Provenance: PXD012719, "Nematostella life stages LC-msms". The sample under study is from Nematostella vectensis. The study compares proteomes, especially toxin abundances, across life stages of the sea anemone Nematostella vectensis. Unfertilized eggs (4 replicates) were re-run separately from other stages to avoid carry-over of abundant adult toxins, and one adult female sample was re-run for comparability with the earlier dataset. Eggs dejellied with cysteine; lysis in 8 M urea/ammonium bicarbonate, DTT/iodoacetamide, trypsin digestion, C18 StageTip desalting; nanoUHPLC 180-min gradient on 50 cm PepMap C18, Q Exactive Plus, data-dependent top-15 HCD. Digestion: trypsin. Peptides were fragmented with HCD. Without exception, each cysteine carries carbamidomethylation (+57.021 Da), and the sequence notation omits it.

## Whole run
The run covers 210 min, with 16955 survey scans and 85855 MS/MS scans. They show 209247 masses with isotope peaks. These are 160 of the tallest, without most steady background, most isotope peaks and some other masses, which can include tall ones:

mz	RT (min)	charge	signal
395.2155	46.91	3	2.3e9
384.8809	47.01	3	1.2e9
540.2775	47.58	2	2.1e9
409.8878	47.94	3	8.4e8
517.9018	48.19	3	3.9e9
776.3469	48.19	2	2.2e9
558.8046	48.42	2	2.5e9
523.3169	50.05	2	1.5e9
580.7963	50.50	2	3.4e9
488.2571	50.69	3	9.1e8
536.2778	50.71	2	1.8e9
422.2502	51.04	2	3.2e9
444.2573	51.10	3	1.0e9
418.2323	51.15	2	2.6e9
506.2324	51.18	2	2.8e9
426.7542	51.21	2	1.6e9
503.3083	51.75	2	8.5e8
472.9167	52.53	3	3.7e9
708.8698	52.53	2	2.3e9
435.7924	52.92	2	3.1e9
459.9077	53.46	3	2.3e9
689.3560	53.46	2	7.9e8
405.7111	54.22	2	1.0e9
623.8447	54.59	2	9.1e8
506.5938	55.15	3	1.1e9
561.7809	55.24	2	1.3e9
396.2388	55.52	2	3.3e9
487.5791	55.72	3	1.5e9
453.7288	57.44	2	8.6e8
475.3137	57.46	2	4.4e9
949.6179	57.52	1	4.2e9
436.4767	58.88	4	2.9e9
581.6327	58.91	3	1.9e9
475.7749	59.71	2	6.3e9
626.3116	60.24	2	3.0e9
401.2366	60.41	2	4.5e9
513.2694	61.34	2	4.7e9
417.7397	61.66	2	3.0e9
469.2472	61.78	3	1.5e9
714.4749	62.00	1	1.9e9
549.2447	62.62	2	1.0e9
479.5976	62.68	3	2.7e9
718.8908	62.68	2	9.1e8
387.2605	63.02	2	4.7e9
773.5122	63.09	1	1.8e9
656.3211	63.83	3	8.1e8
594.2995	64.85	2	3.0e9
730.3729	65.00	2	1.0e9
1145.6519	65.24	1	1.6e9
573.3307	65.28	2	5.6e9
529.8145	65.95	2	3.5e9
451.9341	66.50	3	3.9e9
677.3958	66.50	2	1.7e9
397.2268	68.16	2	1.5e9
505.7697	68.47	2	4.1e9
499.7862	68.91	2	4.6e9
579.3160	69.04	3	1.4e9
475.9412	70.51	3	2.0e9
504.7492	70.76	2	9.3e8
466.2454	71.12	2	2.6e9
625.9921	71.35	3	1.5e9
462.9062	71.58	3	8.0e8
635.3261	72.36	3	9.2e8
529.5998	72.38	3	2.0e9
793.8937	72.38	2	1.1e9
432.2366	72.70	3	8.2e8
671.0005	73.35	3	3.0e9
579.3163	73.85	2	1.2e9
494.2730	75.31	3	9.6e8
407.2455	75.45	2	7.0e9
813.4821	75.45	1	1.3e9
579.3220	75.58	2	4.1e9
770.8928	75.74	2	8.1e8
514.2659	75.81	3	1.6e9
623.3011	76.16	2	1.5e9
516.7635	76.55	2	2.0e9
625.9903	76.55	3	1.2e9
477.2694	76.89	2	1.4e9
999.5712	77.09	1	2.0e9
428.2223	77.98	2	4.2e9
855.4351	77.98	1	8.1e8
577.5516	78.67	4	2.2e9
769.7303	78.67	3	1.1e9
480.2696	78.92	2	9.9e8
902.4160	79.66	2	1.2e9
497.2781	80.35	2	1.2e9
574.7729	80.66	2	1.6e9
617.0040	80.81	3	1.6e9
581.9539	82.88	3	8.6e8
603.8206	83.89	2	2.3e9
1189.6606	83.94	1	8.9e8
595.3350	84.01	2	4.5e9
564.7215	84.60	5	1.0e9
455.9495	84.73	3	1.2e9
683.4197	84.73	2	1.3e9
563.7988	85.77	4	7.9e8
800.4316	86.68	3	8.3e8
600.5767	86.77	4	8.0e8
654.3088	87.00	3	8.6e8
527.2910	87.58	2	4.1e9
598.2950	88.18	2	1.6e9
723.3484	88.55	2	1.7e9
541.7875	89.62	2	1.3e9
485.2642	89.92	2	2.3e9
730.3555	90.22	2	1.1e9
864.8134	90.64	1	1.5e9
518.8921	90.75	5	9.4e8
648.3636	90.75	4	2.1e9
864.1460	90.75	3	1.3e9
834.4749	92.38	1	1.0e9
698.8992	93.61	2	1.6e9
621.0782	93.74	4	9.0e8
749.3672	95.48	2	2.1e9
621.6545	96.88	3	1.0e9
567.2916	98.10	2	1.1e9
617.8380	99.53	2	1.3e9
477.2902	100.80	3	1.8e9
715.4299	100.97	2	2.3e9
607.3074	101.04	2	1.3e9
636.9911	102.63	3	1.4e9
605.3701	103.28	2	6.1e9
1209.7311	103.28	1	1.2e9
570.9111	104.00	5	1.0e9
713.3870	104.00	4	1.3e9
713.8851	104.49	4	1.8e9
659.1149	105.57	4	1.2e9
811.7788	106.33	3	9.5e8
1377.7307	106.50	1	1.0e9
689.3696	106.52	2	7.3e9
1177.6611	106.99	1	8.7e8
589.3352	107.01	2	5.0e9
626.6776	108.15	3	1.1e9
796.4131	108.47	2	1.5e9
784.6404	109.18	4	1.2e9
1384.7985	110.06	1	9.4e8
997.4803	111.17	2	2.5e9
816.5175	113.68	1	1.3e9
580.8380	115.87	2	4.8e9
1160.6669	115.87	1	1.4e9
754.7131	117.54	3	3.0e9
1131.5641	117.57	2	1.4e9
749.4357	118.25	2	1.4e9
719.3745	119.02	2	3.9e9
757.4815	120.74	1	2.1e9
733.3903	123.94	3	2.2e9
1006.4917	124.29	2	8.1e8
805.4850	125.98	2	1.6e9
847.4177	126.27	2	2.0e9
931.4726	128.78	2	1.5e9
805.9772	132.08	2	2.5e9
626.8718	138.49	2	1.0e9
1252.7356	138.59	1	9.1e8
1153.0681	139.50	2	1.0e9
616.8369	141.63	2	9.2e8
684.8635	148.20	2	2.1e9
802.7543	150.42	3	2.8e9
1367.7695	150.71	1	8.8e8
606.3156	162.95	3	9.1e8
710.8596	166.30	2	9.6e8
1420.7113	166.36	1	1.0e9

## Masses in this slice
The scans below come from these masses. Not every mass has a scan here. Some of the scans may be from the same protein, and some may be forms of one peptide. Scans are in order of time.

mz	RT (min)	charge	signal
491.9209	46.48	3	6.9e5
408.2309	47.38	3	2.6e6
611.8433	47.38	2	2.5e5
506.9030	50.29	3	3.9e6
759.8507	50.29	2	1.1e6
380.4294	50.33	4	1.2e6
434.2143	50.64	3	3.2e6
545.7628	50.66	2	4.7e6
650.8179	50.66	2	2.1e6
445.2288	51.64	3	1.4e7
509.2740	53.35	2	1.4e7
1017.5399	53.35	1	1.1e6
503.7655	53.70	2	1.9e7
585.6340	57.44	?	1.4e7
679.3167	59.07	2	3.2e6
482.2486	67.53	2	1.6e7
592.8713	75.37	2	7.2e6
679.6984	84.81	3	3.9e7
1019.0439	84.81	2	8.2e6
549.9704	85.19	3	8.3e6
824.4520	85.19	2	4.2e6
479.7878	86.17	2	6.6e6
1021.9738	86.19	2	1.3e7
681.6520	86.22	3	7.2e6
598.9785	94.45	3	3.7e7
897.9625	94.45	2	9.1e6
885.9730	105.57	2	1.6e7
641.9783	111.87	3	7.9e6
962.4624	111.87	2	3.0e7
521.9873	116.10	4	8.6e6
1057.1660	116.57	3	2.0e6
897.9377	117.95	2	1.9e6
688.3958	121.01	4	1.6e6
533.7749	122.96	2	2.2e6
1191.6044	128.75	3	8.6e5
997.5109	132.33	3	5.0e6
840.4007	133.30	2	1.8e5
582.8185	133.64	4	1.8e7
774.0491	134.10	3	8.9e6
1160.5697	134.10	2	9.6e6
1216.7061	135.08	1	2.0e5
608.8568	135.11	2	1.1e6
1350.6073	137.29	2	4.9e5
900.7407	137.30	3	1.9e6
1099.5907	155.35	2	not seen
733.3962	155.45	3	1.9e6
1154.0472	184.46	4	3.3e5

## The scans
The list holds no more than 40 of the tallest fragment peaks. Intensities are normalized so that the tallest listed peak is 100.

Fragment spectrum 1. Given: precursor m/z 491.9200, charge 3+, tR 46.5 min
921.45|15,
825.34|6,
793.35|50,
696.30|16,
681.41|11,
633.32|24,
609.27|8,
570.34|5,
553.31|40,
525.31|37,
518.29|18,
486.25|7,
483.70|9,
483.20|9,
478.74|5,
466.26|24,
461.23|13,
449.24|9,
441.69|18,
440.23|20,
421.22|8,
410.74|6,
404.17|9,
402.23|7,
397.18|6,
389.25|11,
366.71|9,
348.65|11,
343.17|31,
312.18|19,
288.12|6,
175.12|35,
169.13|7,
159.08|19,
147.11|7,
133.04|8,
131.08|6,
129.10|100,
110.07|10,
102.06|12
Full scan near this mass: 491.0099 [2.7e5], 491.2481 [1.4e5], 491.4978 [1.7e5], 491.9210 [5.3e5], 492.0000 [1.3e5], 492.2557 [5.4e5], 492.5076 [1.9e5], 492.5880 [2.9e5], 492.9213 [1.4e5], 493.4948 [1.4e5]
Ranking:
* RGEPIKCDETIR (0.99)
Explained peaks: 175.12: y(1) | 389.25: y(3) | 518.29: y(4) | 633.32: y(5) | 793.35: y(6) | 397.18: y(6)^2 | 921.45: y(7) | 461.23: y(7)^2 | 343.17: b(3) | 440.23: b(4) | 553.31: b(5) | 681.41: b(6) | 421.22: b(7)^2 | 478.74: b(8)^2 | 525.31: a(5) | 486.25: p-NH3^3 | 102.06: Imm-E | 133.04: Imm-C(cam)

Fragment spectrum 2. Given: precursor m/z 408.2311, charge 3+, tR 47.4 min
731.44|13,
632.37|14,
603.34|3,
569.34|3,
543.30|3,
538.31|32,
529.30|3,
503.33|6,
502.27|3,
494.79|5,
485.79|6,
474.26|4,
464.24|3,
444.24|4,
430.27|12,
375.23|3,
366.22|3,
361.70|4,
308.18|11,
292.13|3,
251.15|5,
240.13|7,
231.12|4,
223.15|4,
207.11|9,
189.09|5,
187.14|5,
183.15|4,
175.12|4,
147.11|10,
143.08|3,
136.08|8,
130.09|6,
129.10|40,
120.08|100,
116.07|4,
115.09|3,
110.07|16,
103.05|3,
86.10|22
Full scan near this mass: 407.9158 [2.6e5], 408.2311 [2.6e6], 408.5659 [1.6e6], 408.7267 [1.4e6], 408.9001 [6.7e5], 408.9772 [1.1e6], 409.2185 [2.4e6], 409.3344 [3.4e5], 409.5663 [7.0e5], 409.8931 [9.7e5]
Ranking:
* FSEKVESLRK (0.99)
Explained peaks: 147.11: y(1) | 503.33: y(4) | 632.37: y(5) | 731.44: y(6) | 366.22: y(6)^2 | 430.27: y(7)^2 | 494.79: y(8)^2 | 538.31: y(9)^2 | 129.10: y(1)-H2O | 130.09: y(1)-NH3 | 485.79: y(8)-H2O^2 | 529.30: y(9)-H2O^2 | 207.11: a(2) | 444.24: int(SEKV) | 86.10: Imm-L/I | 120.08: Imm-F

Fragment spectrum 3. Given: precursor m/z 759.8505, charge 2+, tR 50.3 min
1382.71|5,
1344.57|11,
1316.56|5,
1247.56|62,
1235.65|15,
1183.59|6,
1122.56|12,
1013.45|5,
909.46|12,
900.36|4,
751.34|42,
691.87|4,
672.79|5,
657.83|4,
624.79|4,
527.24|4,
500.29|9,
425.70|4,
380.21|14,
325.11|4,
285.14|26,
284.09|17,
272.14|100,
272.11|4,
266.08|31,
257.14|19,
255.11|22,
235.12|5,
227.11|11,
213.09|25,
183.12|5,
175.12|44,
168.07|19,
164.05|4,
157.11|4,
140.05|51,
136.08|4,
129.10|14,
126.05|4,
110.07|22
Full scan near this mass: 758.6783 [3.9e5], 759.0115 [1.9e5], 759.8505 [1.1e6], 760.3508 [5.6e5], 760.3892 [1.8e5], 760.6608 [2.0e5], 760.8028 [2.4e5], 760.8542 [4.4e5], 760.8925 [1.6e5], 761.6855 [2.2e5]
Ranking:
* RDPHLACMAYER (0.90)
Explained peaks: 175.12: y(1) | 900.36: y(7) | 1013.45: y(8) | 1247.56: y(10) | 272.14: b(2) | 425.70: b(7)^2 | 1344.57: b(11) | 672.79: b(11)^2 | 157.11: y(1)-H2O | 255.11: b(2)-NH3 | 751.34: p-NH3^2 | 213.09: int(DP) | 235.12: int(PH) | 110.07: Imm-H | 136.08: Imm-Y

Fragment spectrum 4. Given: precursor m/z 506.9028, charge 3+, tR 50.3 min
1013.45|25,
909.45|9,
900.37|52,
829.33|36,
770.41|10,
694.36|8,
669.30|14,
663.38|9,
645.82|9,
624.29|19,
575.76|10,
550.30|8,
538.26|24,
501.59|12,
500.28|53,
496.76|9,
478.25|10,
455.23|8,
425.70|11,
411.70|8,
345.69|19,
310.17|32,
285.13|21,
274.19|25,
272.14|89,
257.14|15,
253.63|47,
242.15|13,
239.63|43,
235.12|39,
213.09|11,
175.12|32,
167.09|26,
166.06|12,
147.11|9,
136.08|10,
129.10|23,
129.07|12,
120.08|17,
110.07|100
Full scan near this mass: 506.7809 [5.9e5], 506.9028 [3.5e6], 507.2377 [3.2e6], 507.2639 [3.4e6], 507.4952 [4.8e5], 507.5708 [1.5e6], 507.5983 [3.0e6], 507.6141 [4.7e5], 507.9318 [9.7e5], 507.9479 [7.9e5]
Same neutral mass as scan 3, at another charge and at about the same time. Shared peaks include that scan's b(2), b(7)^2, y(1), y(7) and y(8).
Ranking:
* RDPHLACMAYER (0.99)
Explained peaks: 175.12: y(1) | 538.26: y(4) | 669.30: y(5) | 829.33: y(6) | 900.37: y(7) | 1013.45: y(8) | 575.76: y(9)^2 | 624.29: y(10)^2 | 272.14: b(2) | 253.63: b(4)^2 | 310.17: b(5)^2 | 345.69: b(6)^2 | 425.70: b(7)^2 | 213.09: int(DP) | 235.12: int(PH) | 110.07: Imm-H | 136.08: Imm-Y

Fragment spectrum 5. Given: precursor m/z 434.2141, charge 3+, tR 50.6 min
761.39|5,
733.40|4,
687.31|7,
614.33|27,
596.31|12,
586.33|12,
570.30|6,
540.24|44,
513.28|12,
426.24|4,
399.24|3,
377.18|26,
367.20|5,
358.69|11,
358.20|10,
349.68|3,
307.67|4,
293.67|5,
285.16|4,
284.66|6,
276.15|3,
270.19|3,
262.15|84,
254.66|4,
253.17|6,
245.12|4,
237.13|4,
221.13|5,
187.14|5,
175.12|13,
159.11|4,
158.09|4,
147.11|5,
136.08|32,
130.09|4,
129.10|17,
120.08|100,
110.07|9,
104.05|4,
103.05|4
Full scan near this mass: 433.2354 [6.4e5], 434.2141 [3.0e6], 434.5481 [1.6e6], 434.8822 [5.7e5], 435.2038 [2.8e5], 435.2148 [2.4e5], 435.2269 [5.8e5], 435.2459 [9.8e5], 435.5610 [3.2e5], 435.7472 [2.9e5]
Ranking:
* LRENTFYDSR (0.99)
Explained peaks: 175.12: y(1) | 262.15: y(2) | 377.18: y(3) | 540.24: y(4) | 687.31: y(5) | 270.19: b(2) | 399.24: b(3) | 513.28: b(4) | 614.33: b(5) | 307.67: b(5)^2 | 761.39: b(6) | 158.09: y(1)-NH3 | 245.12: y(2)-NH3 | 253.17: b(2)-NH3 | 596.31: b(5)-H2O | 586.33: a(5) | 733.40: a(6) | 120.08: Imm-F | 136.08: Imm-Y

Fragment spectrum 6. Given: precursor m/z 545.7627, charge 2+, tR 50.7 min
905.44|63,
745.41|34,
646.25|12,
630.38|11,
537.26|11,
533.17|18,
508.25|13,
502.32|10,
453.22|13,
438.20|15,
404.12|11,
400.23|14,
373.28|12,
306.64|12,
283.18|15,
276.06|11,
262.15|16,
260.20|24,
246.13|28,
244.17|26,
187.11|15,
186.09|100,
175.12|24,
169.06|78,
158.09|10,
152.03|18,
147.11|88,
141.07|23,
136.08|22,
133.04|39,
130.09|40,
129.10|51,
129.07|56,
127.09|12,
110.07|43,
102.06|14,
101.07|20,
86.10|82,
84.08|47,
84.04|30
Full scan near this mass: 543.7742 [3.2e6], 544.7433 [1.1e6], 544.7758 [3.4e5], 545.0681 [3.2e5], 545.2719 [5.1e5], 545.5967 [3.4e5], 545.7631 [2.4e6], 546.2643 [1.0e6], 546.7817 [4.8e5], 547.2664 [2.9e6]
Ranking:
* GQCDQELIK (0.99)
Explained peaks: 147.11: y(1) | 260.20: y(2) | 373.28: y(3) | 502.32: y(4) | 630.38: y(5) | 745.41: y(6) | 905.44: y(7) | 453.22: y(7)^2 | 186.09: b(2) | 129.10: y(1)-H2O | 130.09: y(1)-NH3 | 508.25: y(8)-H2O^2 | 169.06: b(2)-NH3 | 158.09: a(2) | 537.26: p-NH3^2 | 276.06: int(CD) | 404.12: int(QCD) | 533.17: int(CDQE) | 84.04: Imm-E-H2O | 84.08: Imm-K-NH3 | 86.10: Imm-L/I | 101.07: Imm-Q | 102.06: Imm-E | 133.04: Imm-C(cam)

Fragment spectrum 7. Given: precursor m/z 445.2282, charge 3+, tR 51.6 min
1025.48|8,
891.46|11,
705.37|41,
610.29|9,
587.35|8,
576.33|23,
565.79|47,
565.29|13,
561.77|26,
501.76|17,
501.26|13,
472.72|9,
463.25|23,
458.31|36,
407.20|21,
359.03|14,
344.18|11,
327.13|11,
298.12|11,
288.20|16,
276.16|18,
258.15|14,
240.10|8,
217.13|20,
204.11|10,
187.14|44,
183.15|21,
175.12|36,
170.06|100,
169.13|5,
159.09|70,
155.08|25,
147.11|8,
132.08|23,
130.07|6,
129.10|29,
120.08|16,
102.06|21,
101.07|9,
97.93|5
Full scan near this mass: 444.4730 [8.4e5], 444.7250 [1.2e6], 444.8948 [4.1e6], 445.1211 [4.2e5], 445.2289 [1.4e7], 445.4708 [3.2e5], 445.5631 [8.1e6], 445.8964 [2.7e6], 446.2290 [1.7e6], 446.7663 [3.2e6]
Ranking:
* WQQSVELCKR (0.99)
Explained peaks: 175.12: y(1) | 463.25: y(3) | 576.33: y(4) | 705.37: y(5) | 891.46: y(7) | 344.18: y(5)-H2O^2 | 501.26: y(8)-H2O^2 | 501.76: y(8)-NH3^2 | 565.29: y(9)-H2O^2 | 565.79: y(9)-NH3^2 | 298.12: b(2)-NH3 | 101.07: Imm-Q | 102.06: Imm-E | 159.09: Imm-W

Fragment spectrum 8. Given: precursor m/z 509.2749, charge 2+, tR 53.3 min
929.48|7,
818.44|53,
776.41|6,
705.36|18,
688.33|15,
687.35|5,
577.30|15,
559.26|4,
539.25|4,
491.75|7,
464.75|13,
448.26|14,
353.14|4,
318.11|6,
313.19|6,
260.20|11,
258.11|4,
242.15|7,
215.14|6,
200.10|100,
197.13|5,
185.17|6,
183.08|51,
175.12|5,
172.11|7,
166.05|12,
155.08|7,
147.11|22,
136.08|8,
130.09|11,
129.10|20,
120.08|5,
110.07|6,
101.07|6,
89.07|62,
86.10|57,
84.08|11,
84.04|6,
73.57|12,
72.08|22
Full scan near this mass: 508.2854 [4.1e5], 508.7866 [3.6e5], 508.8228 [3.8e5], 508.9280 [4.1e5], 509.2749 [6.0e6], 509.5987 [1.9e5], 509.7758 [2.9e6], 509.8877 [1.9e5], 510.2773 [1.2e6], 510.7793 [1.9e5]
Ranking:
* AQLQEGMIK (0.99)
Explained peaks: 147.11: y(1) | 260.20: y(2) | 448.26: y(4) | 577.30: y(5) | 705.36: y(6) | 818.44: y(7) | 200.10: b(2) | 313.19: b(3) | 129.10: y(1)-H2O | 130.09: y(1)-NH3 | 687.35: y(6)-H2O | 688.33: y(6)-NH3 | 929.48: y(8)-NH3 | 464.75: y(8)-H2O^2 | 183.08: b(2)-NH3 | 172.11: a(2) | 242.15: int(QL) | 258.11: int(QE) | 318.11: int(EGM) | 84.04: Imm-E-H2O | 84.08: Imm-K-NH3 | 86.10: Imm-L/I | 101.07: Imm-Q

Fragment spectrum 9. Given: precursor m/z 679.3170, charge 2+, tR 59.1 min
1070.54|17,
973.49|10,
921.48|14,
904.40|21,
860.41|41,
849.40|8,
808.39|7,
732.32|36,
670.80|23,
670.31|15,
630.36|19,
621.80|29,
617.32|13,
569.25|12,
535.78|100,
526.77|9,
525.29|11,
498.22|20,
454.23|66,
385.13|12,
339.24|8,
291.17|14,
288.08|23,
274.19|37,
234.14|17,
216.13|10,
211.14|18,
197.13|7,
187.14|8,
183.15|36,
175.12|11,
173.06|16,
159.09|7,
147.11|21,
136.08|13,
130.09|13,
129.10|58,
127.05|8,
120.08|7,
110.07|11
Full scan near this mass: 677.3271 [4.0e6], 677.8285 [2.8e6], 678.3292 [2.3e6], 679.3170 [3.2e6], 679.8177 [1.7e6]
Ranking:
* N[Deamidated]GDPIKYDYGSK (0.99)
Explained peaks: 147.11: y(1) | 234.14: y(2) | 291.17: y(3) | 454.23: y(4) | 569.25: y(5) | 732.32: y(6) | 860.41: y(7) | 973.49: y(8) | 1070.54: y(9) | 535.78: y(9)^2 | 621.80: y(11)^2 | 173.06: b(2) | 288.08: b(3) | 385.13: b(4) | 498.22: b(5) | 904.40: b(8) | 129.10: y(1)-H2O | 130.09: y(1)-NH3 | 216.13: y(2)-H2O | 526.77: y(9)-H2O^2 | 670.31: p-H2O^2 | 670.80: p-NH3^2 | 183.15: int(PI-CO) | 211.14: int(PI) | 339.24: int(PIK) | 617.32: int(PIKYD) | 136.08: Imm-Y

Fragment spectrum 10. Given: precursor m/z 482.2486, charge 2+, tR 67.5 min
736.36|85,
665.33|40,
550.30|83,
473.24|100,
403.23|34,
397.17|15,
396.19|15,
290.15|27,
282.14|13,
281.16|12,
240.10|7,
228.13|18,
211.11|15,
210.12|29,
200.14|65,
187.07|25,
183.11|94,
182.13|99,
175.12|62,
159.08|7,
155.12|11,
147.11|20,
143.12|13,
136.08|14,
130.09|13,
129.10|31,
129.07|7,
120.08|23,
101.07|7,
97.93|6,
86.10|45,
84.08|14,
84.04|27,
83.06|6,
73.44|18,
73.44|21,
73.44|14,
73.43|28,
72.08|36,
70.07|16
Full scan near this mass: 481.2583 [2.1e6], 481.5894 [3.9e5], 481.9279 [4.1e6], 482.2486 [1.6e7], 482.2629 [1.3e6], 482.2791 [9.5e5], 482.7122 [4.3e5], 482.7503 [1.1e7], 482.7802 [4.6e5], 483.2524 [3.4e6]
Ranking:
* QVADFIDR (0.99)
Explained peaks: 175.12: y(1) | 290.15: y(2) | 403.23: y(3) | 550.30: y(4) | 665.33: y(5) | 736.36: y(6) | 228.13: b(2) | 210.12: b(2)-H2O | 211.11: b(2)-NH3 | 281.16: b(3)-H2O | 282.14: b(3)-NH3 | 396.19: b(4)-H2O | 397.17: b(4)-NH3 | 101.07: a(1) | 200.14: a(2) | 473.24: p-H2O^2 | 159.08: int(AD-CO) | 187.07: int(AD) | 72.08: Imm-V | 84.04: Imm-Q-NH3 | 86.10: Imm-L/I | 120.08: Imm-F

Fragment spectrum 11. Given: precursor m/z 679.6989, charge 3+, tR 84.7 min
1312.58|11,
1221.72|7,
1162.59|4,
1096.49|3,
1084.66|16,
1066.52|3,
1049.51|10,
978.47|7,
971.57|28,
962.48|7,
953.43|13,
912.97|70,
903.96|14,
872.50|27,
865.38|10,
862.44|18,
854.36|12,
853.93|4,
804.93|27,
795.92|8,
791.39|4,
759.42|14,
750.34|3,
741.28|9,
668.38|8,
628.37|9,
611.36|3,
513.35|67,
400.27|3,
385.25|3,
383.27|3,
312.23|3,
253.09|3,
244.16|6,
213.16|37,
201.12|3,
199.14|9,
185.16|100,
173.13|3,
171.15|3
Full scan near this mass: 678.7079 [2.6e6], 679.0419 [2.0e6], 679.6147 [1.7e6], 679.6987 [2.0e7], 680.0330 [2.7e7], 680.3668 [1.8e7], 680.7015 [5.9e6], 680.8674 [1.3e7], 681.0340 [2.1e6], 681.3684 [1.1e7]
Ranking:
* LVTDGTDNHLVLMDLRPK (0.99)
Explained peaks: 244.16: y(2) | 400.27: y(3) | 513.35: y(4) | 628.37: y(5) | 759.42: y(6) | 872.50: y(7) | 971.57: y(8) | 1084.66: y(9) | 1221.72: y(10) | 611.36: y(10)^2 | 668.38: y(11)^2 | 804.93: y(14)^2 | 862.44: y(15)^2 | 912.97: y(16)^2 | 962.48: y(17)^2 | 213.16: b(2) | 953.43: b(9) | 1066.52: b(10) | 795.92: y(14)-H2O^2 | 853.93: y(15)-NH3^2 | 903.96: y(16)-H2O^2 | 185.16: a(2) | 173.13: int(VT-CO) | 201.12: int(VT)

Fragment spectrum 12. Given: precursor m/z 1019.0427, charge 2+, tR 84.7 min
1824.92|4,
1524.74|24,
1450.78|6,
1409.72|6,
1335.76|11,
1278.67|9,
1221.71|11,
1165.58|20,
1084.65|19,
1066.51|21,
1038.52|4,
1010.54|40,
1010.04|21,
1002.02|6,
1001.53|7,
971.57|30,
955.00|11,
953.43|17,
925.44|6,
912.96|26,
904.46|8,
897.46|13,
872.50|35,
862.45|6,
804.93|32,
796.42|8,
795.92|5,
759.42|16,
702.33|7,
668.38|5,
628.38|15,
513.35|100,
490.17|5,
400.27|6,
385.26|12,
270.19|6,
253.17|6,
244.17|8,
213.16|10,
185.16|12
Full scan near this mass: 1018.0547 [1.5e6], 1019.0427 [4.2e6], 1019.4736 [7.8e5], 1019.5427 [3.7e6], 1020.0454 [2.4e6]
Same neutral mass as scan 11, in a different charge state and at about the same time. Recurring here: that scan's y(7), y(8), y(9), y(10), y(11)^2, y(14)^2, y(15)^2 and y(16)^2.
Ranking:
* LVTDGTDNHLVLMDLRPK (0.99)
Explained peaks: 244.17: y(2) | 400.27: y(3) | 513.35: y(4) | 628.38: y(5) | 759.42: y(6) | 872.50: y(7) | 971.57: y(8) | 1084.65: y(9) | 1221.71: y(10) | 1335.76: y(11) | 668.38: y(11)^2 | 1450.78: y(12) | 804.93: y(14)^2 | 862.45: y(15)^2 | 1824.92: y(16) | 912.96: y(16)^2 | 213.16: b(2) | 702.33: b(7) | 953.43: b(9) | 1066.51: b(10) | 1165.58: b(11) | 1278.67: b(12) | 1409.72: b(13) | 1524.74: b(14) | 897.46: b(16)^2 | 795.92: y(14)-H2O^2 | 796.42: y(14)-NH3^2 | 904.46: y(16)-NH3^2 | 185.16: a(2) | 925.44: a(9) | 1038.52: a(10) | 1010.04: p-H2O^2 | 1010.54: p-NH3^2 | 270.19: int(LR)

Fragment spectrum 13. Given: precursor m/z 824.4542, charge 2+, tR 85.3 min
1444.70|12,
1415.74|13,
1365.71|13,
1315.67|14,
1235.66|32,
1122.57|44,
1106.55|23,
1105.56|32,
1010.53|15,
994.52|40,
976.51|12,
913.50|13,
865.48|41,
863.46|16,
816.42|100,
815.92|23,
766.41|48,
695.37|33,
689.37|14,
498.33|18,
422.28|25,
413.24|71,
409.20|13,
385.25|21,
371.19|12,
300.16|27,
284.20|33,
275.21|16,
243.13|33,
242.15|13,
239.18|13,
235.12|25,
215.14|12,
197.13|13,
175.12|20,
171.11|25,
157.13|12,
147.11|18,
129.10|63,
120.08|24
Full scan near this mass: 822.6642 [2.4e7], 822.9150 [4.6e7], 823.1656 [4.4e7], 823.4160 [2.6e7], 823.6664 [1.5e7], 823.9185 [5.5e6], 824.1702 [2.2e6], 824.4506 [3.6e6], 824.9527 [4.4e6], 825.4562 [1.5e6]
Ranking:
* LGLEIQEVAGTDFKK (0.99)
Explained peaks: 147.11: y(1) | 275.21: y(2) | 422.28: y(3) | 695.37: y(6) | 766.41: y(7) | 865.48: y(8) | 994.52: y(9) | 1122.57: y(10) | 1235.66: y(11) | 171.11: b(2) | 284.20: b(3) | 413.24: b(4) | 129.10: y(1)-H2O | 976.51: y(9)-H2O | 1105.56: y(10)-NH3 | 385.25: a(4) | 215.14: int(LE-CO) | 242.15: int(IQ) | 243.13: int(LE) | 300.16: int(GLE) | 371.19: int(EIQ) | 120.08: Imm-F
Likely interfering peptide: ENSAQQMQIEGTFFSSGETVKR, charge 3, m/z 825.39; its peaks: 175.12: y(1) | 863.46: y(8) | 1010.53: y(9) | 1315.67: y(12) | 1444.70: y(13)

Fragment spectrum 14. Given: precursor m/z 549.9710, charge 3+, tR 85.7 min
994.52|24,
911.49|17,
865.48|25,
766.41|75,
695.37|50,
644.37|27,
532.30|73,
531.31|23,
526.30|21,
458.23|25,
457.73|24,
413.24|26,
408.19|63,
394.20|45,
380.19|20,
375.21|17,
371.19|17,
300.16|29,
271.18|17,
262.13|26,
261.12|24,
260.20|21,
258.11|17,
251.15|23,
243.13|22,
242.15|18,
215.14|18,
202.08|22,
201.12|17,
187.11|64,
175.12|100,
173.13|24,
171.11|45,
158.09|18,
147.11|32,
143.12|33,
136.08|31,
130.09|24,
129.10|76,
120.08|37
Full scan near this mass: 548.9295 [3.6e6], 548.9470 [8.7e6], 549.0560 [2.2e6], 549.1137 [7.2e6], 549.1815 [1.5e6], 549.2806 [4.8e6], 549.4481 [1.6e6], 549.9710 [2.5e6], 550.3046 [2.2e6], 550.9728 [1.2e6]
The same neutral mass as scan 13, at another charge and at about the same time. The peaks in common include that scan's b(2), b(4), y(1), y(6), y(7), y(8) and y(9).
Ranking:
* LGLEIQEVAGTDFKK (0.99)
Explained peaks: 147.11: y(1) | 695.37: y(6) | 766.41: y(7) | 865.48: y(8) | 994.52: y(9) | 171.11: b(2) | 413.24: b(4) | 129.10: y(1)-H2O | 130.09: y(1)-NH3 | 143.12: a(2) | 300.16: int(GLE) | 371.19: int(EIQ) | 120.08: Imm-F

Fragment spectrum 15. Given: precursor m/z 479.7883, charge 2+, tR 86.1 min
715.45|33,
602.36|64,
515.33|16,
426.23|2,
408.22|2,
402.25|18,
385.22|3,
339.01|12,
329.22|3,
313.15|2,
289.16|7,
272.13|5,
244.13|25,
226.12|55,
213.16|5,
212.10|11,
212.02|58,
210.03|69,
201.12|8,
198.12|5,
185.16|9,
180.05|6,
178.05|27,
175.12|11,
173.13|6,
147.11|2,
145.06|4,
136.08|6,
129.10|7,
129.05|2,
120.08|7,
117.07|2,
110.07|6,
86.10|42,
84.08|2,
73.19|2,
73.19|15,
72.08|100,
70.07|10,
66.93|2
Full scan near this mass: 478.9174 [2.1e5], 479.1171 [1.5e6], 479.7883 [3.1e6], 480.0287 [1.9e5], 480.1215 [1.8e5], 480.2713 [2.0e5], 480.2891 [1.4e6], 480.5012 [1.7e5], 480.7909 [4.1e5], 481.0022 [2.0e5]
Ranking:
* KDILDKAR (0.25)
Explained peaks: 175.12: y(1) | 602.36: y(5) | 715.45: y(6) | 244.13: b(2) | 226.12: b(2)-H2O | 329.22: a(3) | 84.08: Imm-K-NH3 | 86.10: Imm-L/I

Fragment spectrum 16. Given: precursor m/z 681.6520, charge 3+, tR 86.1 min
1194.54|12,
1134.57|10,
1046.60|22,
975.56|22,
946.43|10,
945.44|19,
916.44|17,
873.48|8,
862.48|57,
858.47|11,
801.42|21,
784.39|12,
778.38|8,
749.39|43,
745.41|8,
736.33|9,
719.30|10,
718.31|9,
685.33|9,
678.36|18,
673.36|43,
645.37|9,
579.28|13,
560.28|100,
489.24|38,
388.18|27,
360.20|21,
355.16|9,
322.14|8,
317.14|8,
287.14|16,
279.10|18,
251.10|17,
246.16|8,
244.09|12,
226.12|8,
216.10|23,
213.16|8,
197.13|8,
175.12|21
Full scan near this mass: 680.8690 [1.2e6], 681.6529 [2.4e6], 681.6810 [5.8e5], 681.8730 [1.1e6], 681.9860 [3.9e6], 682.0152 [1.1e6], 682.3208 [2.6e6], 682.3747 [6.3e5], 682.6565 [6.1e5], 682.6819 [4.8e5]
Ranking:
* TNAQTGYIDYDQLAENAR (0.99)
Explained peaks: 175.12: y(1) | 246.16: y(2) | 360.20: y(3) | 489.24: y(4) | 560.28: y(5) | 673.36: y(6) | 801.42: y(7) | 916.44: y(8) | 1194.54: y(10) | 216.10: b(2) | 287.14: b(3) | 736.33: b(7) | 784.39: y(7)-NH3 | 718.31: b(7)-H2O | 719.30: b(7)-NH3 | 946.43: b(9)-H2O | 244.09: int(DQ) | 251.10: int(DY-CO) | 279.10: int(DY) | 322.14: int(TGY)

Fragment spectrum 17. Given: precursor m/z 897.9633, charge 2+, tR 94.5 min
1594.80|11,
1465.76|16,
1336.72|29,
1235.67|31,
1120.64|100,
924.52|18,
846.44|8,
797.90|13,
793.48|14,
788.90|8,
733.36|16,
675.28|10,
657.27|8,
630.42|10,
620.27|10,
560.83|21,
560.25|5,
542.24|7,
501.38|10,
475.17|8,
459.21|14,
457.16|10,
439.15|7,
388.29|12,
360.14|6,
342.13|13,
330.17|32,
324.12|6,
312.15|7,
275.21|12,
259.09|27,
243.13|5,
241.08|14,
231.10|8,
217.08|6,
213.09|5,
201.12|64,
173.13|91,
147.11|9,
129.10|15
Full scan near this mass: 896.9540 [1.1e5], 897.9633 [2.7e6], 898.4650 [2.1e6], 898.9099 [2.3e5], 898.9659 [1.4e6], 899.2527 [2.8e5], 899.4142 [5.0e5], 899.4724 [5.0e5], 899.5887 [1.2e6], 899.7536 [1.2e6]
Ranking:
* SLEETDPVMYEILKK (0.99)
Explained peaks: 147.11: y(1) | 275.21: y(2) | 388.29: y(3) | 501.38: y(4) | 630.42: y(5) | 793.48: y(6) | 924.52: y(7) | 1120.64: y(9) | 560.83: y(9)^2 | 1235.67: y(10) | 1336.72: y(11) | 1465.76: y(12) | 1594.80: y(13) | 797.90: y(13)^2 | 201.12: b(2) | 330.17: b(3) | 459.21: b(4) | 560.25: b(5) | 675.28: b(6) | 129.10: y(1)-H2O | 788.90: y(13)-H2O^2 | 312.15: b(3)-H2O | 542.24: b(5)-H2O | 657.27: b(6)-H2O | 173.13: a(2) | 213.09: int(DP) | 217.08: int(TD) | 231.10: int(ET) | 241.08: int(EE-H2O) | 243.13: int(LE) | 259.09: int(EE) | 342.13: int(EET-H2O) | 360.14: int(EET) | 475.17: int(EETD) | 620.27: int(PVMYE) | 733.36: int(PVMYEI)

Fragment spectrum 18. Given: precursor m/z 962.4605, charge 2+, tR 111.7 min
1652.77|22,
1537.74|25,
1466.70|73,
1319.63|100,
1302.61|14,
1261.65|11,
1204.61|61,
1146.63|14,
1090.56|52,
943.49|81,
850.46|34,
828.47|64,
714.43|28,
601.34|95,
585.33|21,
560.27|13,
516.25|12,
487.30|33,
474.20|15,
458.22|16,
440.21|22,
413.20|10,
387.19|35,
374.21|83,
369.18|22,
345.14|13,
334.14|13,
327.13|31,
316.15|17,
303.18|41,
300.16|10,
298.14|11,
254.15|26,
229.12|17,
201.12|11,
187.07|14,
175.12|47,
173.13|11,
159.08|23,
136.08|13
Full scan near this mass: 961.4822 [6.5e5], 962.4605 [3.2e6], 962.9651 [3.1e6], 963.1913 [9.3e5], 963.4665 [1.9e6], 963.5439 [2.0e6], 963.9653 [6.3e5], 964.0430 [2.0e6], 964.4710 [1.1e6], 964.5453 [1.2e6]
Ranking:
* ASIDAFDNFDNINLAQR (0.99)
Explained peaks: 175.12: y(1) | 303.18: y(2) | 374.21: y(3) | 487.30: y(4) | 601.34: y(5) | 714.43: y(6) | 828.47: y(7) | 943.49: y(8) | 1090.56: y(9) | 1204.61: y(10) | 1319.63: y(11) | 1466.70: y(12) | 1537.74: y(13) | 1652.77: y(14) | 159.08: b(2) | 387.19: b(4) | 458.22: b(5) | 1302.61: y(11)-NH3 | 254.15: b(3)-H2O | 369.18: b(4)-H2O | 440.21: b(5)-H2O | 173.13: int(SI-CO) | 187.07: int(DA) | 201.12: int(SI) | 229.12: int(ID) | 298.14: int(SID-H2O) | 300.16: int(IDA) | 316.15: int(SID) | 334.14: int(DAF)

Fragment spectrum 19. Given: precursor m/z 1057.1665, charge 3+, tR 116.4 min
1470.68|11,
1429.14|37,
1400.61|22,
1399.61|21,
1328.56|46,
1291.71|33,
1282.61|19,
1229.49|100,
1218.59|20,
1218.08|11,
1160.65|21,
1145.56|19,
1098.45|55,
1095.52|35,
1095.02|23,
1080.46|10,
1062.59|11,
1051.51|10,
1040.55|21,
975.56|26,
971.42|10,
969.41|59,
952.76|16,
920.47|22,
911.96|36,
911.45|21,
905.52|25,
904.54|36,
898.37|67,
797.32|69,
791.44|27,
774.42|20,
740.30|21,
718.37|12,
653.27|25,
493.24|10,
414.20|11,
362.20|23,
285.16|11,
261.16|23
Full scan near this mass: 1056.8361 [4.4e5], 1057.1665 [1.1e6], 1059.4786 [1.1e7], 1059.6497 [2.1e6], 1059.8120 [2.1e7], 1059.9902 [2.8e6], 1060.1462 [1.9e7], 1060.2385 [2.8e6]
Ranking:
* QIHGLELIASENFTSQAVMEATGSCMTNK selected as M+2 (0.99)
Explained peaks: 261.16: y(2) | 362.20: y(3) | 493.24: y(4) | 653.27: y(5) | 740.30: y(6) | 797.32: y(7) | 898.37: y(8) | 969.41: y(9) | 1098.45: y(10) | 1229.49: y(11) | 1328.56: y(12) | 1399.61: y(13) | 791.44: b(7) | 975.56: b(9) | 1062.59: b(10) | 920.47: b(17)^2 | 774.42: b(7)-NH3 | 718.37: b(13)-NH3^2 | 911.45: b(17)-H2O^2 | 911.96: b(17)-NH3^2 | 1400.61: y(13)+i

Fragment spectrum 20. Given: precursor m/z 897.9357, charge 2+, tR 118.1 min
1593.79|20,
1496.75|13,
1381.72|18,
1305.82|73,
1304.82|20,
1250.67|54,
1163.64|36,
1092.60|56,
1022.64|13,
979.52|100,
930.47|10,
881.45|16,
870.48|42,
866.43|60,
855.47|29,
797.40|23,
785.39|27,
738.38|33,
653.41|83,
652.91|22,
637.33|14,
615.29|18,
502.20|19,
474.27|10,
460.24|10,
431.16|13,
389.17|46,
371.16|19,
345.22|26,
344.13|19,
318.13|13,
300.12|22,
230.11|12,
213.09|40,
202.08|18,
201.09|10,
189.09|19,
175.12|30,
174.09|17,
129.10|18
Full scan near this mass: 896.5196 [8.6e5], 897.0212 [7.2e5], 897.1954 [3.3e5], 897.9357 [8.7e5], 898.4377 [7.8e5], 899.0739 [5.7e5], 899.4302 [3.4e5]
Ranking:
* NSPDMSAILQTYEGLR (0.99)
Explained peaks: 175.12: y(1) | 345.22: y(3) | 474.27: y(4) | 637.33: y(5) | 738.38: y(6) | 866.43: y(7) | 979.52: y(8) | 1092.60: y(9) | 1163.64: y(10) | 1250.67: y(11) | 1381.72: y(12) | 1496.75: y(13) | 1593.79: y(14) | 797.40: y(14)^2 | 202.08: b(2) | 174.09: a(2) | 213.09: int(PD) | 230.11: int(QT) | 300.12: int(SPD) | 344.13: int(PDM) | 431.16: int(SPDM) | 502.20: int(PDMSA)

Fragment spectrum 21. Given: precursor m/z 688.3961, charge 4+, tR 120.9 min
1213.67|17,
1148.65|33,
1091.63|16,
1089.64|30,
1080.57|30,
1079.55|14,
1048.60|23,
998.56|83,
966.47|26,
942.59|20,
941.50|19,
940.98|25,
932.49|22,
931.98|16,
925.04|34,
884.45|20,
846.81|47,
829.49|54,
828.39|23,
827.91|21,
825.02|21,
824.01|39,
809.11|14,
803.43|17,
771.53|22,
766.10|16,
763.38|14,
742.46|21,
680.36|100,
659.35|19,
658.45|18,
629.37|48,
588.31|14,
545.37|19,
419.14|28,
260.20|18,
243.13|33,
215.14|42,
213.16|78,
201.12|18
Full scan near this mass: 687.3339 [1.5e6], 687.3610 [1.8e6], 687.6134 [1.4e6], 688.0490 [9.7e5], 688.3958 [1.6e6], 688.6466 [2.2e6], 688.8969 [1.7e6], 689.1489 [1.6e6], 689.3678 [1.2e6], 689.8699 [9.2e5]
Ranking:
* IVLENSVFSDHRNLQNLLILTAIK (0.90)
Explained peaks: 260.20: y(2) | 545.37: y(5) | 658.45: y(6) | 771.53: y(7) | 824.01: y(14)^2 | 925.04: y(16)^2 | 998.56: y(17)^2 | 1091.63: y(19)^2 | 1148.65: y(20)^2 | 766.10: y(20)^3 | 809.11: y(21)^3 | 846.81: y(22)^3 | 213.16: b(2)

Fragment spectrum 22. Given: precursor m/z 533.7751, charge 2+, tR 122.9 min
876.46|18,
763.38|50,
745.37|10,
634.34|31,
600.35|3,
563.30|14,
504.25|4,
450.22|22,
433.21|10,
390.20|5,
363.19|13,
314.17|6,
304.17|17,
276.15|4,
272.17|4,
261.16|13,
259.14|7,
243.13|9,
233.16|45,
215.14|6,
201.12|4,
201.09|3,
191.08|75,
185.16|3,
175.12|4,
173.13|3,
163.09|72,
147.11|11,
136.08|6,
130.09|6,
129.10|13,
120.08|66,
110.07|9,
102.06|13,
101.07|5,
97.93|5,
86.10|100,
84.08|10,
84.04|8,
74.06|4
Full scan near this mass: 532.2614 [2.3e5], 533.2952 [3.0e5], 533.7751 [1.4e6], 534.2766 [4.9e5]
Ranking:
* [Carbamyl]-FIEALSSEK (0.85)
Explained peaks: 147.11: y(1) | 276.15: y(2) | 363.19: y(3) | 450.22: y(4) | 563.30: y(5) | 634.34: y(6) | 763.38: y(7) | 876.46: y(8) | 191.08: b(1) | 304.17: b(2) | 433.21: b(3) | 504.25: b(4) | 129.10: y(1)-H2O | 130.09: y(1)-NH3 | 745.37: y(7)-H2O | 163.09: a(1) | 173.13: int(LS-CO) | 201.09: int(EA) | 201.12: int(LS) | 215.14: int(IE-CO) | 243.13: int(IE) | 314.17: int(IEA) | 84.04: Imm-E-H2O | 84.08: Imm-K-NH3 | 86.10: Imm-L/I | 102.06: Imm-E | 120.08: Imm-F

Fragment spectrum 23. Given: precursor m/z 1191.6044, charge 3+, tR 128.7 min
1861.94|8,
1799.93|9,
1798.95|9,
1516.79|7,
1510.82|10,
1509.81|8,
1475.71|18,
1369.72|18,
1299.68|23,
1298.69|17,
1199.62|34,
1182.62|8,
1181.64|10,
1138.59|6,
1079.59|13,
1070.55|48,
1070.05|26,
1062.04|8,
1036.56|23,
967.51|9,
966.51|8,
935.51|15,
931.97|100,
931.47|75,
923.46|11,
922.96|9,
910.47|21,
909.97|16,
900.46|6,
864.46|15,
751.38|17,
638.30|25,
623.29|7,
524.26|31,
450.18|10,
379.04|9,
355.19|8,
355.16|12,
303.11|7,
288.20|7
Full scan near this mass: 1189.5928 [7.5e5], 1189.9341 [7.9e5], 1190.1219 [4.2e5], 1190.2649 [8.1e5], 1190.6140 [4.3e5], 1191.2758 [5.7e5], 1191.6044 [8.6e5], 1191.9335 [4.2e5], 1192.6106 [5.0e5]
Ranking:
* LDPEKWGVNVQIYSGSPANFAVYTALLNPHDR selected as M+1 (0.70)
* LDPEKWGVNVQIYSGSPAN[Deamidated]FAVYTALLNPHDR (0.20)
Explained peaks for the leading candidate: 524.26: y(4) | 638.30: y(5) | 751.38: y(6) | 864.46: y(7) | 935.51: y(8) | 1036.56: y(9) | 1199.62: y(10) | 1298.69: y(11) | 1369.72: y(12) | 1516.79: y(13) | 1138.59: b(10) | 1299.68: y(11)+i

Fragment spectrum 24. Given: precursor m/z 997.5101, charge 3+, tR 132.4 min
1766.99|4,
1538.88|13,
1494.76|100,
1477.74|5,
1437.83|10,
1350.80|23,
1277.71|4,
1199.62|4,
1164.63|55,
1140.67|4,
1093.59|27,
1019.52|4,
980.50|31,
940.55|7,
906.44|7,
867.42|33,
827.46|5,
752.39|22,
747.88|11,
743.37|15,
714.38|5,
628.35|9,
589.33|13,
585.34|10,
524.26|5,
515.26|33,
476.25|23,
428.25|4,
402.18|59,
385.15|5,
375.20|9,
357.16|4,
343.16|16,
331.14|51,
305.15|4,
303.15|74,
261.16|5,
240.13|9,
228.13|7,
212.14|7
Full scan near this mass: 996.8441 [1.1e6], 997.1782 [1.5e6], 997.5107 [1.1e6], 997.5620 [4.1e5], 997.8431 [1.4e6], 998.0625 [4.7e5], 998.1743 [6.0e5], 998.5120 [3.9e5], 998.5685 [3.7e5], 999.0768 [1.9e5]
Ranking:
* WGVNVQIYSGSPANFAVYTALLNPHDR selected as M+1 (0.55)
* LQQPEAAHGVLVYAQRM[Oxidation]HGADEIRER (0.05)
Explained peaks for the leading candidate: 524.26: y(4) | 1199.62: y(10) | 1019.52: y(9)-NH3

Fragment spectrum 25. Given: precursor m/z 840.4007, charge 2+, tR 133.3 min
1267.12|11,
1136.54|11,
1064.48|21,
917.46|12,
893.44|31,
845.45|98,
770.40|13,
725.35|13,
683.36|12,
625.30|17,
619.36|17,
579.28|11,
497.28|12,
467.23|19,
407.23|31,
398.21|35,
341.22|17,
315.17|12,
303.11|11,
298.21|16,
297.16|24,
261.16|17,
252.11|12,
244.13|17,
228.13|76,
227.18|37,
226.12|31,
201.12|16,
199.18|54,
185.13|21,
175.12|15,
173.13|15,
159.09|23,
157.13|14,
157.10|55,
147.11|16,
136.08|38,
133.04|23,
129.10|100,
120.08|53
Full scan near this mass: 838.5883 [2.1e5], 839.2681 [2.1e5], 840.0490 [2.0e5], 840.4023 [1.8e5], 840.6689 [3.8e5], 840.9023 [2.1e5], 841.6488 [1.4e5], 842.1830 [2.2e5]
Ranking:
* [Carbamyl]-ISATSIYFESMPYK (0.90)
Explained peaks: 147.11: y(1) | 407.23: y(3) | 625.30: y(5) | 1064.48: y(8) | 157.10: b(1) | 244.13: b(2) | 315.17: b(3) | 226.12: b(2)-H2O | 297.16: b(3)-H2O | 129.10: a(1) | 120.08: Imm-F | 136.08: Imm-Y

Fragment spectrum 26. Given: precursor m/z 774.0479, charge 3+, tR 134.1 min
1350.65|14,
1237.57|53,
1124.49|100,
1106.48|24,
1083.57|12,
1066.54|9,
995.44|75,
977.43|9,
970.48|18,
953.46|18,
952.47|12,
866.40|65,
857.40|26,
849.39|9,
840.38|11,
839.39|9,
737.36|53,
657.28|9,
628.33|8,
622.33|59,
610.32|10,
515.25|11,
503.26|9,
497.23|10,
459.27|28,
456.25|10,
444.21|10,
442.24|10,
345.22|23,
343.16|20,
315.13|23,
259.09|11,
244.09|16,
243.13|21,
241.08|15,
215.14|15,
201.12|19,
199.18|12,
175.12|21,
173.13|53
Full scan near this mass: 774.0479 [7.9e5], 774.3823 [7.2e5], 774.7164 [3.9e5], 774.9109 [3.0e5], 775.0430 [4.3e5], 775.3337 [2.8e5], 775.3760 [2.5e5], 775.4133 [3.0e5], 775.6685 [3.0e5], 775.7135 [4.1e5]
Ranking:
* SINEALNDLLIEEEDYNGLR (0.99)
Explained peaks: 175.12: y(1) | 345.22: y(3) | 459.27: y(4) | 622.33: y(5) | 737.36: y(6) | 866.40: y(7) | 995.44: y(8) | 1124.49: y(9) | 1237.57: y(10) | 1350.65: y(11) | 201.12: b(2) | 444.21: b(4) | 515.25: b(5) | 628.33: b(6) | 857.40: b(8) | 970.48: b(9) | 1083.57: b(10) | 442.24: y(4)-NH3 | 977.43: y(8)-H2O | 1106.48: y(9)-H2O | 497.23: b(5)-H2O | 610.32: b(6)-H2O | 839.39: b(8)-H2O | 840.38: b(8)-NH3 | 952.47: b(9)-H2O | 953.46: b(9)-NH3 | 1066.54: b(10)-NH3 | 173.13: a(2) | 215.14: int(IE-CO) | 241.08: int(EE-H2O) | 243.13: int(IE) | 244.09: int(NE) | 259.09: int(EE) | 315.13: int(NEA) | 343.16: int(LND) | 456.25: int(LNDL)

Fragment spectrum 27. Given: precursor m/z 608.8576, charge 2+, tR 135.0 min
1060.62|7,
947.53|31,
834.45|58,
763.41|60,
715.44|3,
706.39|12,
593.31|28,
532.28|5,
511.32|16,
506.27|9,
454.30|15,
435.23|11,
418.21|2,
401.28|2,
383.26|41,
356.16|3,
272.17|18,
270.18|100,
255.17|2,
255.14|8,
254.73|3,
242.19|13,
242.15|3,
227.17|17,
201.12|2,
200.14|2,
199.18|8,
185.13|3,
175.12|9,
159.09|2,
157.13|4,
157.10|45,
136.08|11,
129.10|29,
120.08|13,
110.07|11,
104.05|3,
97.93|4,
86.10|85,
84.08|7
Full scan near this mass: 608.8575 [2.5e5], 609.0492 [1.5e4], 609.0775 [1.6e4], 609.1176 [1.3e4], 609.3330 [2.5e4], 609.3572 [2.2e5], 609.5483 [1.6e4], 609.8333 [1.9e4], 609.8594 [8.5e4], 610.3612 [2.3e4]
Ranking:
* [Carbamyl]-LIIAGISAYPR (0.90)
Explained peaks: 175.12: y(1) | 272.17: y(2) | 435.23: y(3) | 506.27: y(4) | 593.31: y(5) | 706.39: y(6) | 763.41: y(7) | 834.45: y(8) | 947.53: y(9) | 1060.62: y(10) | 157.10: b(1) | 270.18: b(2) | 383.26: b(3) | 454.30: b(4) | 511.32: b(5) | 255.14: y(2)-NH3 | 418.21: y(3)-NH3 | 129.10: a(1) | 242.19: a(2) | 157.13: int(IA-CO) | 185.13: int(IA) | 199.18: int(II-CO) | 201.12: int(IS) | 227.17: int(II) | 242.15: int(IAG) | 86.10: Imm-L/I | 136.08: Imm-Y

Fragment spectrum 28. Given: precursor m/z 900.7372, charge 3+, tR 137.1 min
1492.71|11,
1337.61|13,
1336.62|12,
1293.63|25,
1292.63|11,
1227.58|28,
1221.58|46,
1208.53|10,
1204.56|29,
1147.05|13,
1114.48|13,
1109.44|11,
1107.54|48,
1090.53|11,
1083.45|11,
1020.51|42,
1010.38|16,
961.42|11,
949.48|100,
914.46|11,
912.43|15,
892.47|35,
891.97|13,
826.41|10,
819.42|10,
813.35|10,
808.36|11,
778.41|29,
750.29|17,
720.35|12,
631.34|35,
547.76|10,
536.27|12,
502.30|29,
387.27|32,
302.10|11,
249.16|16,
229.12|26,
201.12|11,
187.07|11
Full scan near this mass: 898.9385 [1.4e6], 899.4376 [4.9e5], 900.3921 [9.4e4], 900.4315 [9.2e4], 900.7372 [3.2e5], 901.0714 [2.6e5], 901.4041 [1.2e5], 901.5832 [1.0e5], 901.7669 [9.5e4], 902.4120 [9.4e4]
Ranking:
* ADDPSTYMEVVEAANSAGNFEDLVR (0.99)
Explained peaks: 387.27: y(3) | 502.30: y(4) | 631.34: y(5) | 778.41: y(6) | 892.47: y(7) | 949.48: y(8) | 1020.51: y(9) | 1107.54: y(10) | 1221.58: y(11) | 1292.63: y(12) | 1492.71: y(14) | 187.07: b(2) | 302.10: b(3) | 750.29: b(7) | 1010.38: b(9) | 1109.44: b(10) | 1208.53: b(11) | 1090.53: y(10)-NH3 | 1204.56: y(11)-NH3 | 201.12: int(EV-CO) | 229.12: int(EV)

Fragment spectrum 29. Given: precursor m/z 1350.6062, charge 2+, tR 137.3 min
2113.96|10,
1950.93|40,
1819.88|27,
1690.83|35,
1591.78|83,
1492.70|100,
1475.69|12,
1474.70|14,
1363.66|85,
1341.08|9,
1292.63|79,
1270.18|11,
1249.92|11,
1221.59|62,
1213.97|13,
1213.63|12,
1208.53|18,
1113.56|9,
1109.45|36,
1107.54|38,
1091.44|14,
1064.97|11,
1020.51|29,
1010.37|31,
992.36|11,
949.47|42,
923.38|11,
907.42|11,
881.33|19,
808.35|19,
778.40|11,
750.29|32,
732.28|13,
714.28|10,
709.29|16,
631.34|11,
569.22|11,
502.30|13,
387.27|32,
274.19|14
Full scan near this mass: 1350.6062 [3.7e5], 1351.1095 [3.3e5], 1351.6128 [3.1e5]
The same neutral mass as scan 28, in a different charge state and at about the same time. The peaks in common include that scan's y(5), y(6), y(8), y(9), y(10), y(11), y(12) and y(14).
Ranking:
* ADDPSTYMEVVEAANSAGNFEDLVR (0.99)
Explained peaks: 274.19: y(2) | 387.27: y(3) | 502.30: y(4) | 631.34: y(5) | 778.40: y(6) | 949.47: y(8) | 1020.51: y(9) | 1107.54: y(10) | 1221.59: y(11) | 1292.63: y(12) | 1363.66: y(13) | 1492.70: y(14) | 1591.78: y(15) | 1690.83: y(16) | 1819.88: y(17) | 1950.93: y(18) | 2113.96: y(19) | 750.29: b(7) | 881.33: b(8) | 1010.37: b(9) | 1109.45: b(10) | 1208.53: b(11) | 1474.70: y(14)-H2O | 1475.69: y(14)-NH3 | 569.22: b(6)-H2O | 732.28: b(7)-H2O | 992.36: b(9)-H2O | 1091.44: b(10)-H2O

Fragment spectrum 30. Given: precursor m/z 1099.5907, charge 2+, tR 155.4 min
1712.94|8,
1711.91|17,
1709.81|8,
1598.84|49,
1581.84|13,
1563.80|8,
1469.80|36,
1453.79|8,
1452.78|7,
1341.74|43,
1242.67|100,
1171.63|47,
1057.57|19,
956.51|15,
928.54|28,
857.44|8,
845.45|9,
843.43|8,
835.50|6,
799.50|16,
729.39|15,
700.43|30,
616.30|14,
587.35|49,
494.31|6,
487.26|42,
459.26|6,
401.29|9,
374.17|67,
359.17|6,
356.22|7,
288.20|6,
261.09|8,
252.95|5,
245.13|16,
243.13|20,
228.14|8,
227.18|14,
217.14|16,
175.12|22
Ranking:
* IMELLEQVANEEVIGELLR (0.99)
Explained peaks: 175.12: y(1) | 288.20: y(2) | 401.29: y(3) | 587.35: y(5) | 700.43: y(6) | 799.50: y(7) | 928.54: y(8) | 1057.57: y(9) | 1171.63: y(10) | 1242.67: y(11) | 1341.74: y(12) | 1469.80: y(13) | 1598.84: y(14) | 1711.91: y(15) | 245.13: b(2) | 374.17: b(3) | 487.26: b(4) | 729.39: b(6) | 857.44: b(7) | 956.51: b(8) | 1452.78: y(13)-NH3 | 217.14: a(2) | 459.26: a(4) | 227.18: int(LL) | 228.14: int(QV) | 243.13: int(EL) | 261.09: int(ME) | 356.22: int(ELL) | 1453.79: y(13)-NH3+i

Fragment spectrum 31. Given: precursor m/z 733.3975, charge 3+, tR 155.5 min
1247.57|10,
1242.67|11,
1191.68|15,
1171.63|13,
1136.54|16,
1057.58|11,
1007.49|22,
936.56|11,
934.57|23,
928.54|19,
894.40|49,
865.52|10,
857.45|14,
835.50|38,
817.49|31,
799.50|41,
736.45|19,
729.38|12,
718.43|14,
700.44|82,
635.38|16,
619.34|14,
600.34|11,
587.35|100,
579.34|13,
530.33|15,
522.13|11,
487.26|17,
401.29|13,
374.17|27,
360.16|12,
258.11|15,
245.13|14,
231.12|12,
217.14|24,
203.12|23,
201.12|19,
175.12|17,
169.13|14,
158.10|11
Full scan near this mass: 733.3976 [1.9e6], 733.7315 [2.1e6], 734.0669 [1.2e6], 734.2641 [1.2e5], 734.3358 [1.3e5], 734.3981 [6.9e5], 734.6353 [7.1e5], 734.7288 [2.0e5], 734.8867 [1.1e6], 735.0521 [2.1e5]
Same neutral mass as scan 30, at another charge and at about the same time. The peaks in common include that scan's y(3), y(5), y(6), y(7), y(8), y(9), y(10) and y(11).
Ranking:
* IMELLEQVANEEVIGELLR (0.99)
Explained peaks: 175.12: y(1) | 401.29: y(3) | 530.33: y(4) | 587.35: y(5) | 700.44: y(6) | 799.50: y(7) | 928.54: y(8) | 1057.58: y(9) | 1171.63: y(10) | 1242.67: y(11) | 245.13: b(2) | 374.17: b(3) | 487.26: b(4) | 600.34: b(5) | 729.38: b(6) | 857.45: b(7) | 217.14: a(2) | 258.11: int(EQ)

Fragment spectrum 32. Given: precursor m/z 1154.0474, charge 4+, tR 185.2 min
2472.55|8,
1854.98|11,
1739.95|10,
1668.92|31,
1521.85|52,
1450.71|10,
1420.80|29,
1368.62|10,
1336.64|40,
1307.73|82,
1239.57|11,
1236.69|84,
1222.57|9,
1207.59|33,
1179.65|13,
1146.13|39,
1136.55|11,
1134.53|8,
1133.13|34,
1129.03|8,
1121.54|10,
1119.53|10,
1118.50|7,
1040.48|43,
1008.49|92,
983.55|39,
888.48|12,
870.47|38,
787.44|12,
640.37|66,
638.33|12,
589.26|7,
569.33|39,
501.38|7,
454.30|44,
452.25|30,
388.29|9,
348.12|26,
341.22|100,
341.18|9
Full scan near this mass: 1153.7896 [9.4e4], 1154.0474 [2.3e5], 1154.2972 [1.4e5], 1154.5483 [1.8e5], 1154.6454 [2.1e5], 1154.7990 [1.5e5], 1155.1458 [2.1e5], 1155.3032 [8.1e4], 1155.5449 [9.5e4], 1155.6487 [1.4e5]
Ranking: not identified

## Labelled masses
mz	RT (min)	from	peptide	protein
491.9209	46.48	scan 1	RGEPIKCDETIR	MIR domain-containing protein (A7RSN3)
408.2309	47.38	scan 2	FSEKVESLRK	Serine hydroxymethyltransferase (A7SS63)
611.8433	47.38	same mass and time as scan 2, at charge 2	FSEKVESLRK	Serine hydroxymethyltransferase (A7SS63)
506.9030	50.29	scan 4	RDPHLACMAYER	Clathrin heavy chain (A7RVC0)
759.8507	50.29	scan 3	RDPHLACMAYER	Clathrin heavy chain (A7RVC0)
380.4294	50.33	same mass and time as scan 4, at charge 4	RDPHLACMAYER	Clathrin heavy chain (A7RVC0)
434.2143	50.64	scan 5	LRENTFYDSR	Clathrin heavy chain (A7RVC0)
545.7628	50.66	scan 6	GQCDQELIK	Clathrin heavy chain (A7RVC0)
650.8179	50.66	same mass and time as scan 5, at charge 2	LRENTFYDSR	Clathrin heavy chain (A7RVC0)
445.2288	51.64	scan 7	WQQSVELCKR	Clathrin heavy chain (A7RVC0)
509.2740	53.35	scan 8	AQLQEGMIK	Clathrin heavy chain (A7RVC0)
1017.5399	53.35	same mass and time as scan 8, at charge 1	AQLQEGMIK	Clathrin heavy chain (A7RVC0)
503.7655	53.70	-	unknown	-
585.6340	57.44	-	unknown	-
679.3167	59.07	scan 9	N[Deamidated]GDPIKYDYGSK	Serine hydroxymethyltransferase (A7SS63)
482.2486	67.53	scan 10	QVADFIDR	Serine hydroxymethyltransferase (A7SS63)
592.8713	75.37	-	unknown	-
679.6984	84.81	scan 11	LVTDGTDNHLVLMDLRPK	Serine hydroxymethyltransferase (A7SS63)
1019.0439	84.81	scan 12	LVTDGTDNHLVLMDLRPK	Serine hydroxymethyltransferase (A7SS63)
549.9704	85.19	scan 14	LGLEIQEVAGTDFKK	Serine hydroxymethyltransferase (A7SS63)
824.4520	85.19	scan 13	LGLEIQEVAGTDFKK	Serine hydroxymethyltransferase (A7SS63)
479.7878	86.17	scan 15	KDILDKAR (only a guess)	Tetratricopeptide repeat domain 21B (A7RGG0), if the peptide is right
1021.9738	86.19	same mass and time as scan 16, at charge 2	TNAQTGYIDYDQLAENAR	Serine hydroxymethyltransferase (A7SS63)
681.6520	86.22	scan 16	TNAQTGYIDYDQLAENAR	Serine hydroxymethyltransferase (A7SS63)
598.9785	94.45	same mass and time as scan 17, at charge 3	SLEETDPVMYEILKK	Serine hydroxymethyltransferase (A7SS63)
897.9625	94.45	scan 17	SLEETDPVMYEILKK	Serine hydroxymethyltransferase (A7SS63)
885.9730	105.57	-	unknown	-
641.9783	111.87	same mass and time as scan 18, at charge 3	ASIDAFDNFDNINLAQR	Clathrin heavy chain (A7RVC0)
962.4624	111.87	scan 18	ASIDAFDNFDNINLAQR	Clathrin heavy chain (A7RVC0)
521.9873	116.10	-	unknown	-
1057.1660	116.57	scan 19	QIHGLELIASENFTSQAVMEATGSCMTNK selected as M+2	Serine hydroxymethyltransferase (A7SS63)
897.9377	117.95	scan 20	NSPDMSAILQTYEGLR	TOM1-like protein 2 (A7S0W4)
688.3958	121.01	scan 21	IVLENSVFSDHRNLQNLLILTAIK	Clathrin heavy chain (A7RVC0)
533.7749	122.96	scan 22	[Carbamyl]-FIEALSSEK	Serine hydroxymethyltransferase (A7SS63)
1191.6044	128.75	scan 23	LDPEKWGVNVQIYSGSPANFAVYTALLNPHDR selected as M+1 (modification uncertain)	Serine hydroxymethyltransferase (A7SS63)
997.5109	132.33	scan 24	WGVNVQIYSGSPANFAVYTALLNPHDR selected as M+1 (uncertain)	Serine hydroxymethyltransferase (A7SS63), if the peptide is right
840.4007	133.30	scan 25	[Carbamyl]-ISATSIYFESMPYK	Serine hydroxymethyltransferase (A7SS63)
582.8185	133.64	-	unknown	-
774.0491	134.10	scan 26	SINEALNDLLIEEEDYNGLR	Clathrin heavy chain (A7RVC0)
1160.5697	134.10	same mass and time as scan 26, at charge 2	SINEALNDLLIEEEDYNGLR	Clathrin heavy chain (A7RVC0)
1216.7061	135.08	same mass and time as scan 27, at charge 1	[Carbamyl]-LIIAGISAYPR	Serine hydroxymethyltransferase (A7SS63)
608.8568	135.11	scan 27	[Carbamyl]-LIIAGISAYPR	Serine hydroxymethyltransferase (A7SS63)
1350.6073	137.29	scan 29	ADDPSTYMEVVEAANSAGNFEDLVR	Clathrin heavy chain (A7RVC0)
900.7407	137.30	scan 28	ADDPSTYMEVVEAANSAGNFEDLVR	Clathrin heavy chain (A7RVC0)
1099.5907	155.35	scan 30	IMELLEQVANEEVIGELLR	TOM1-like protein 2 (A7S0W4)
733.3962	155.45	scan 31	IMELLEQVANEEVIGELLR	TOM1-like protein 2 (A7S0W4)
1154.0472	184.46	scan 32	unknown	-

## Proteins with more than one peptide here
- Scans 2, 9, 10, 11, 12, 13, 14, 16, 17, 19, 22, 23, 25 and 27: 12 peptides of Serine hydroxymethyltransferase (NEMVEDRAFT_v1g129467, A7SS63). These scans cover residues 15-29, 34-62, 96-127, 150-181, 187-197, 269-280, 338-355, 409-416 and 420-453 of its 470 residues. Scan 24 may belong here too.
- Scans 3, 4, 5, 6, 7, 8, 18, 21, 26, 28 and 29: 9 peptides of Clathrin heavy chain (NEMVEDRAFT_v1g163153, A7RVC0). These scans cover residues 895-904, 913-933, 1012-1035, 1115-1123, 1132-1156, 1463-1499 and 1522-1531 of its 1677 residues.
- Scans 20, 30 and 31: 2 peptides of TOM1-like protein 2 (NEMVEDRAFT_v1g100273, A7S0W4). These scans cover residues 130-145 and 274-292 of its 319 residues.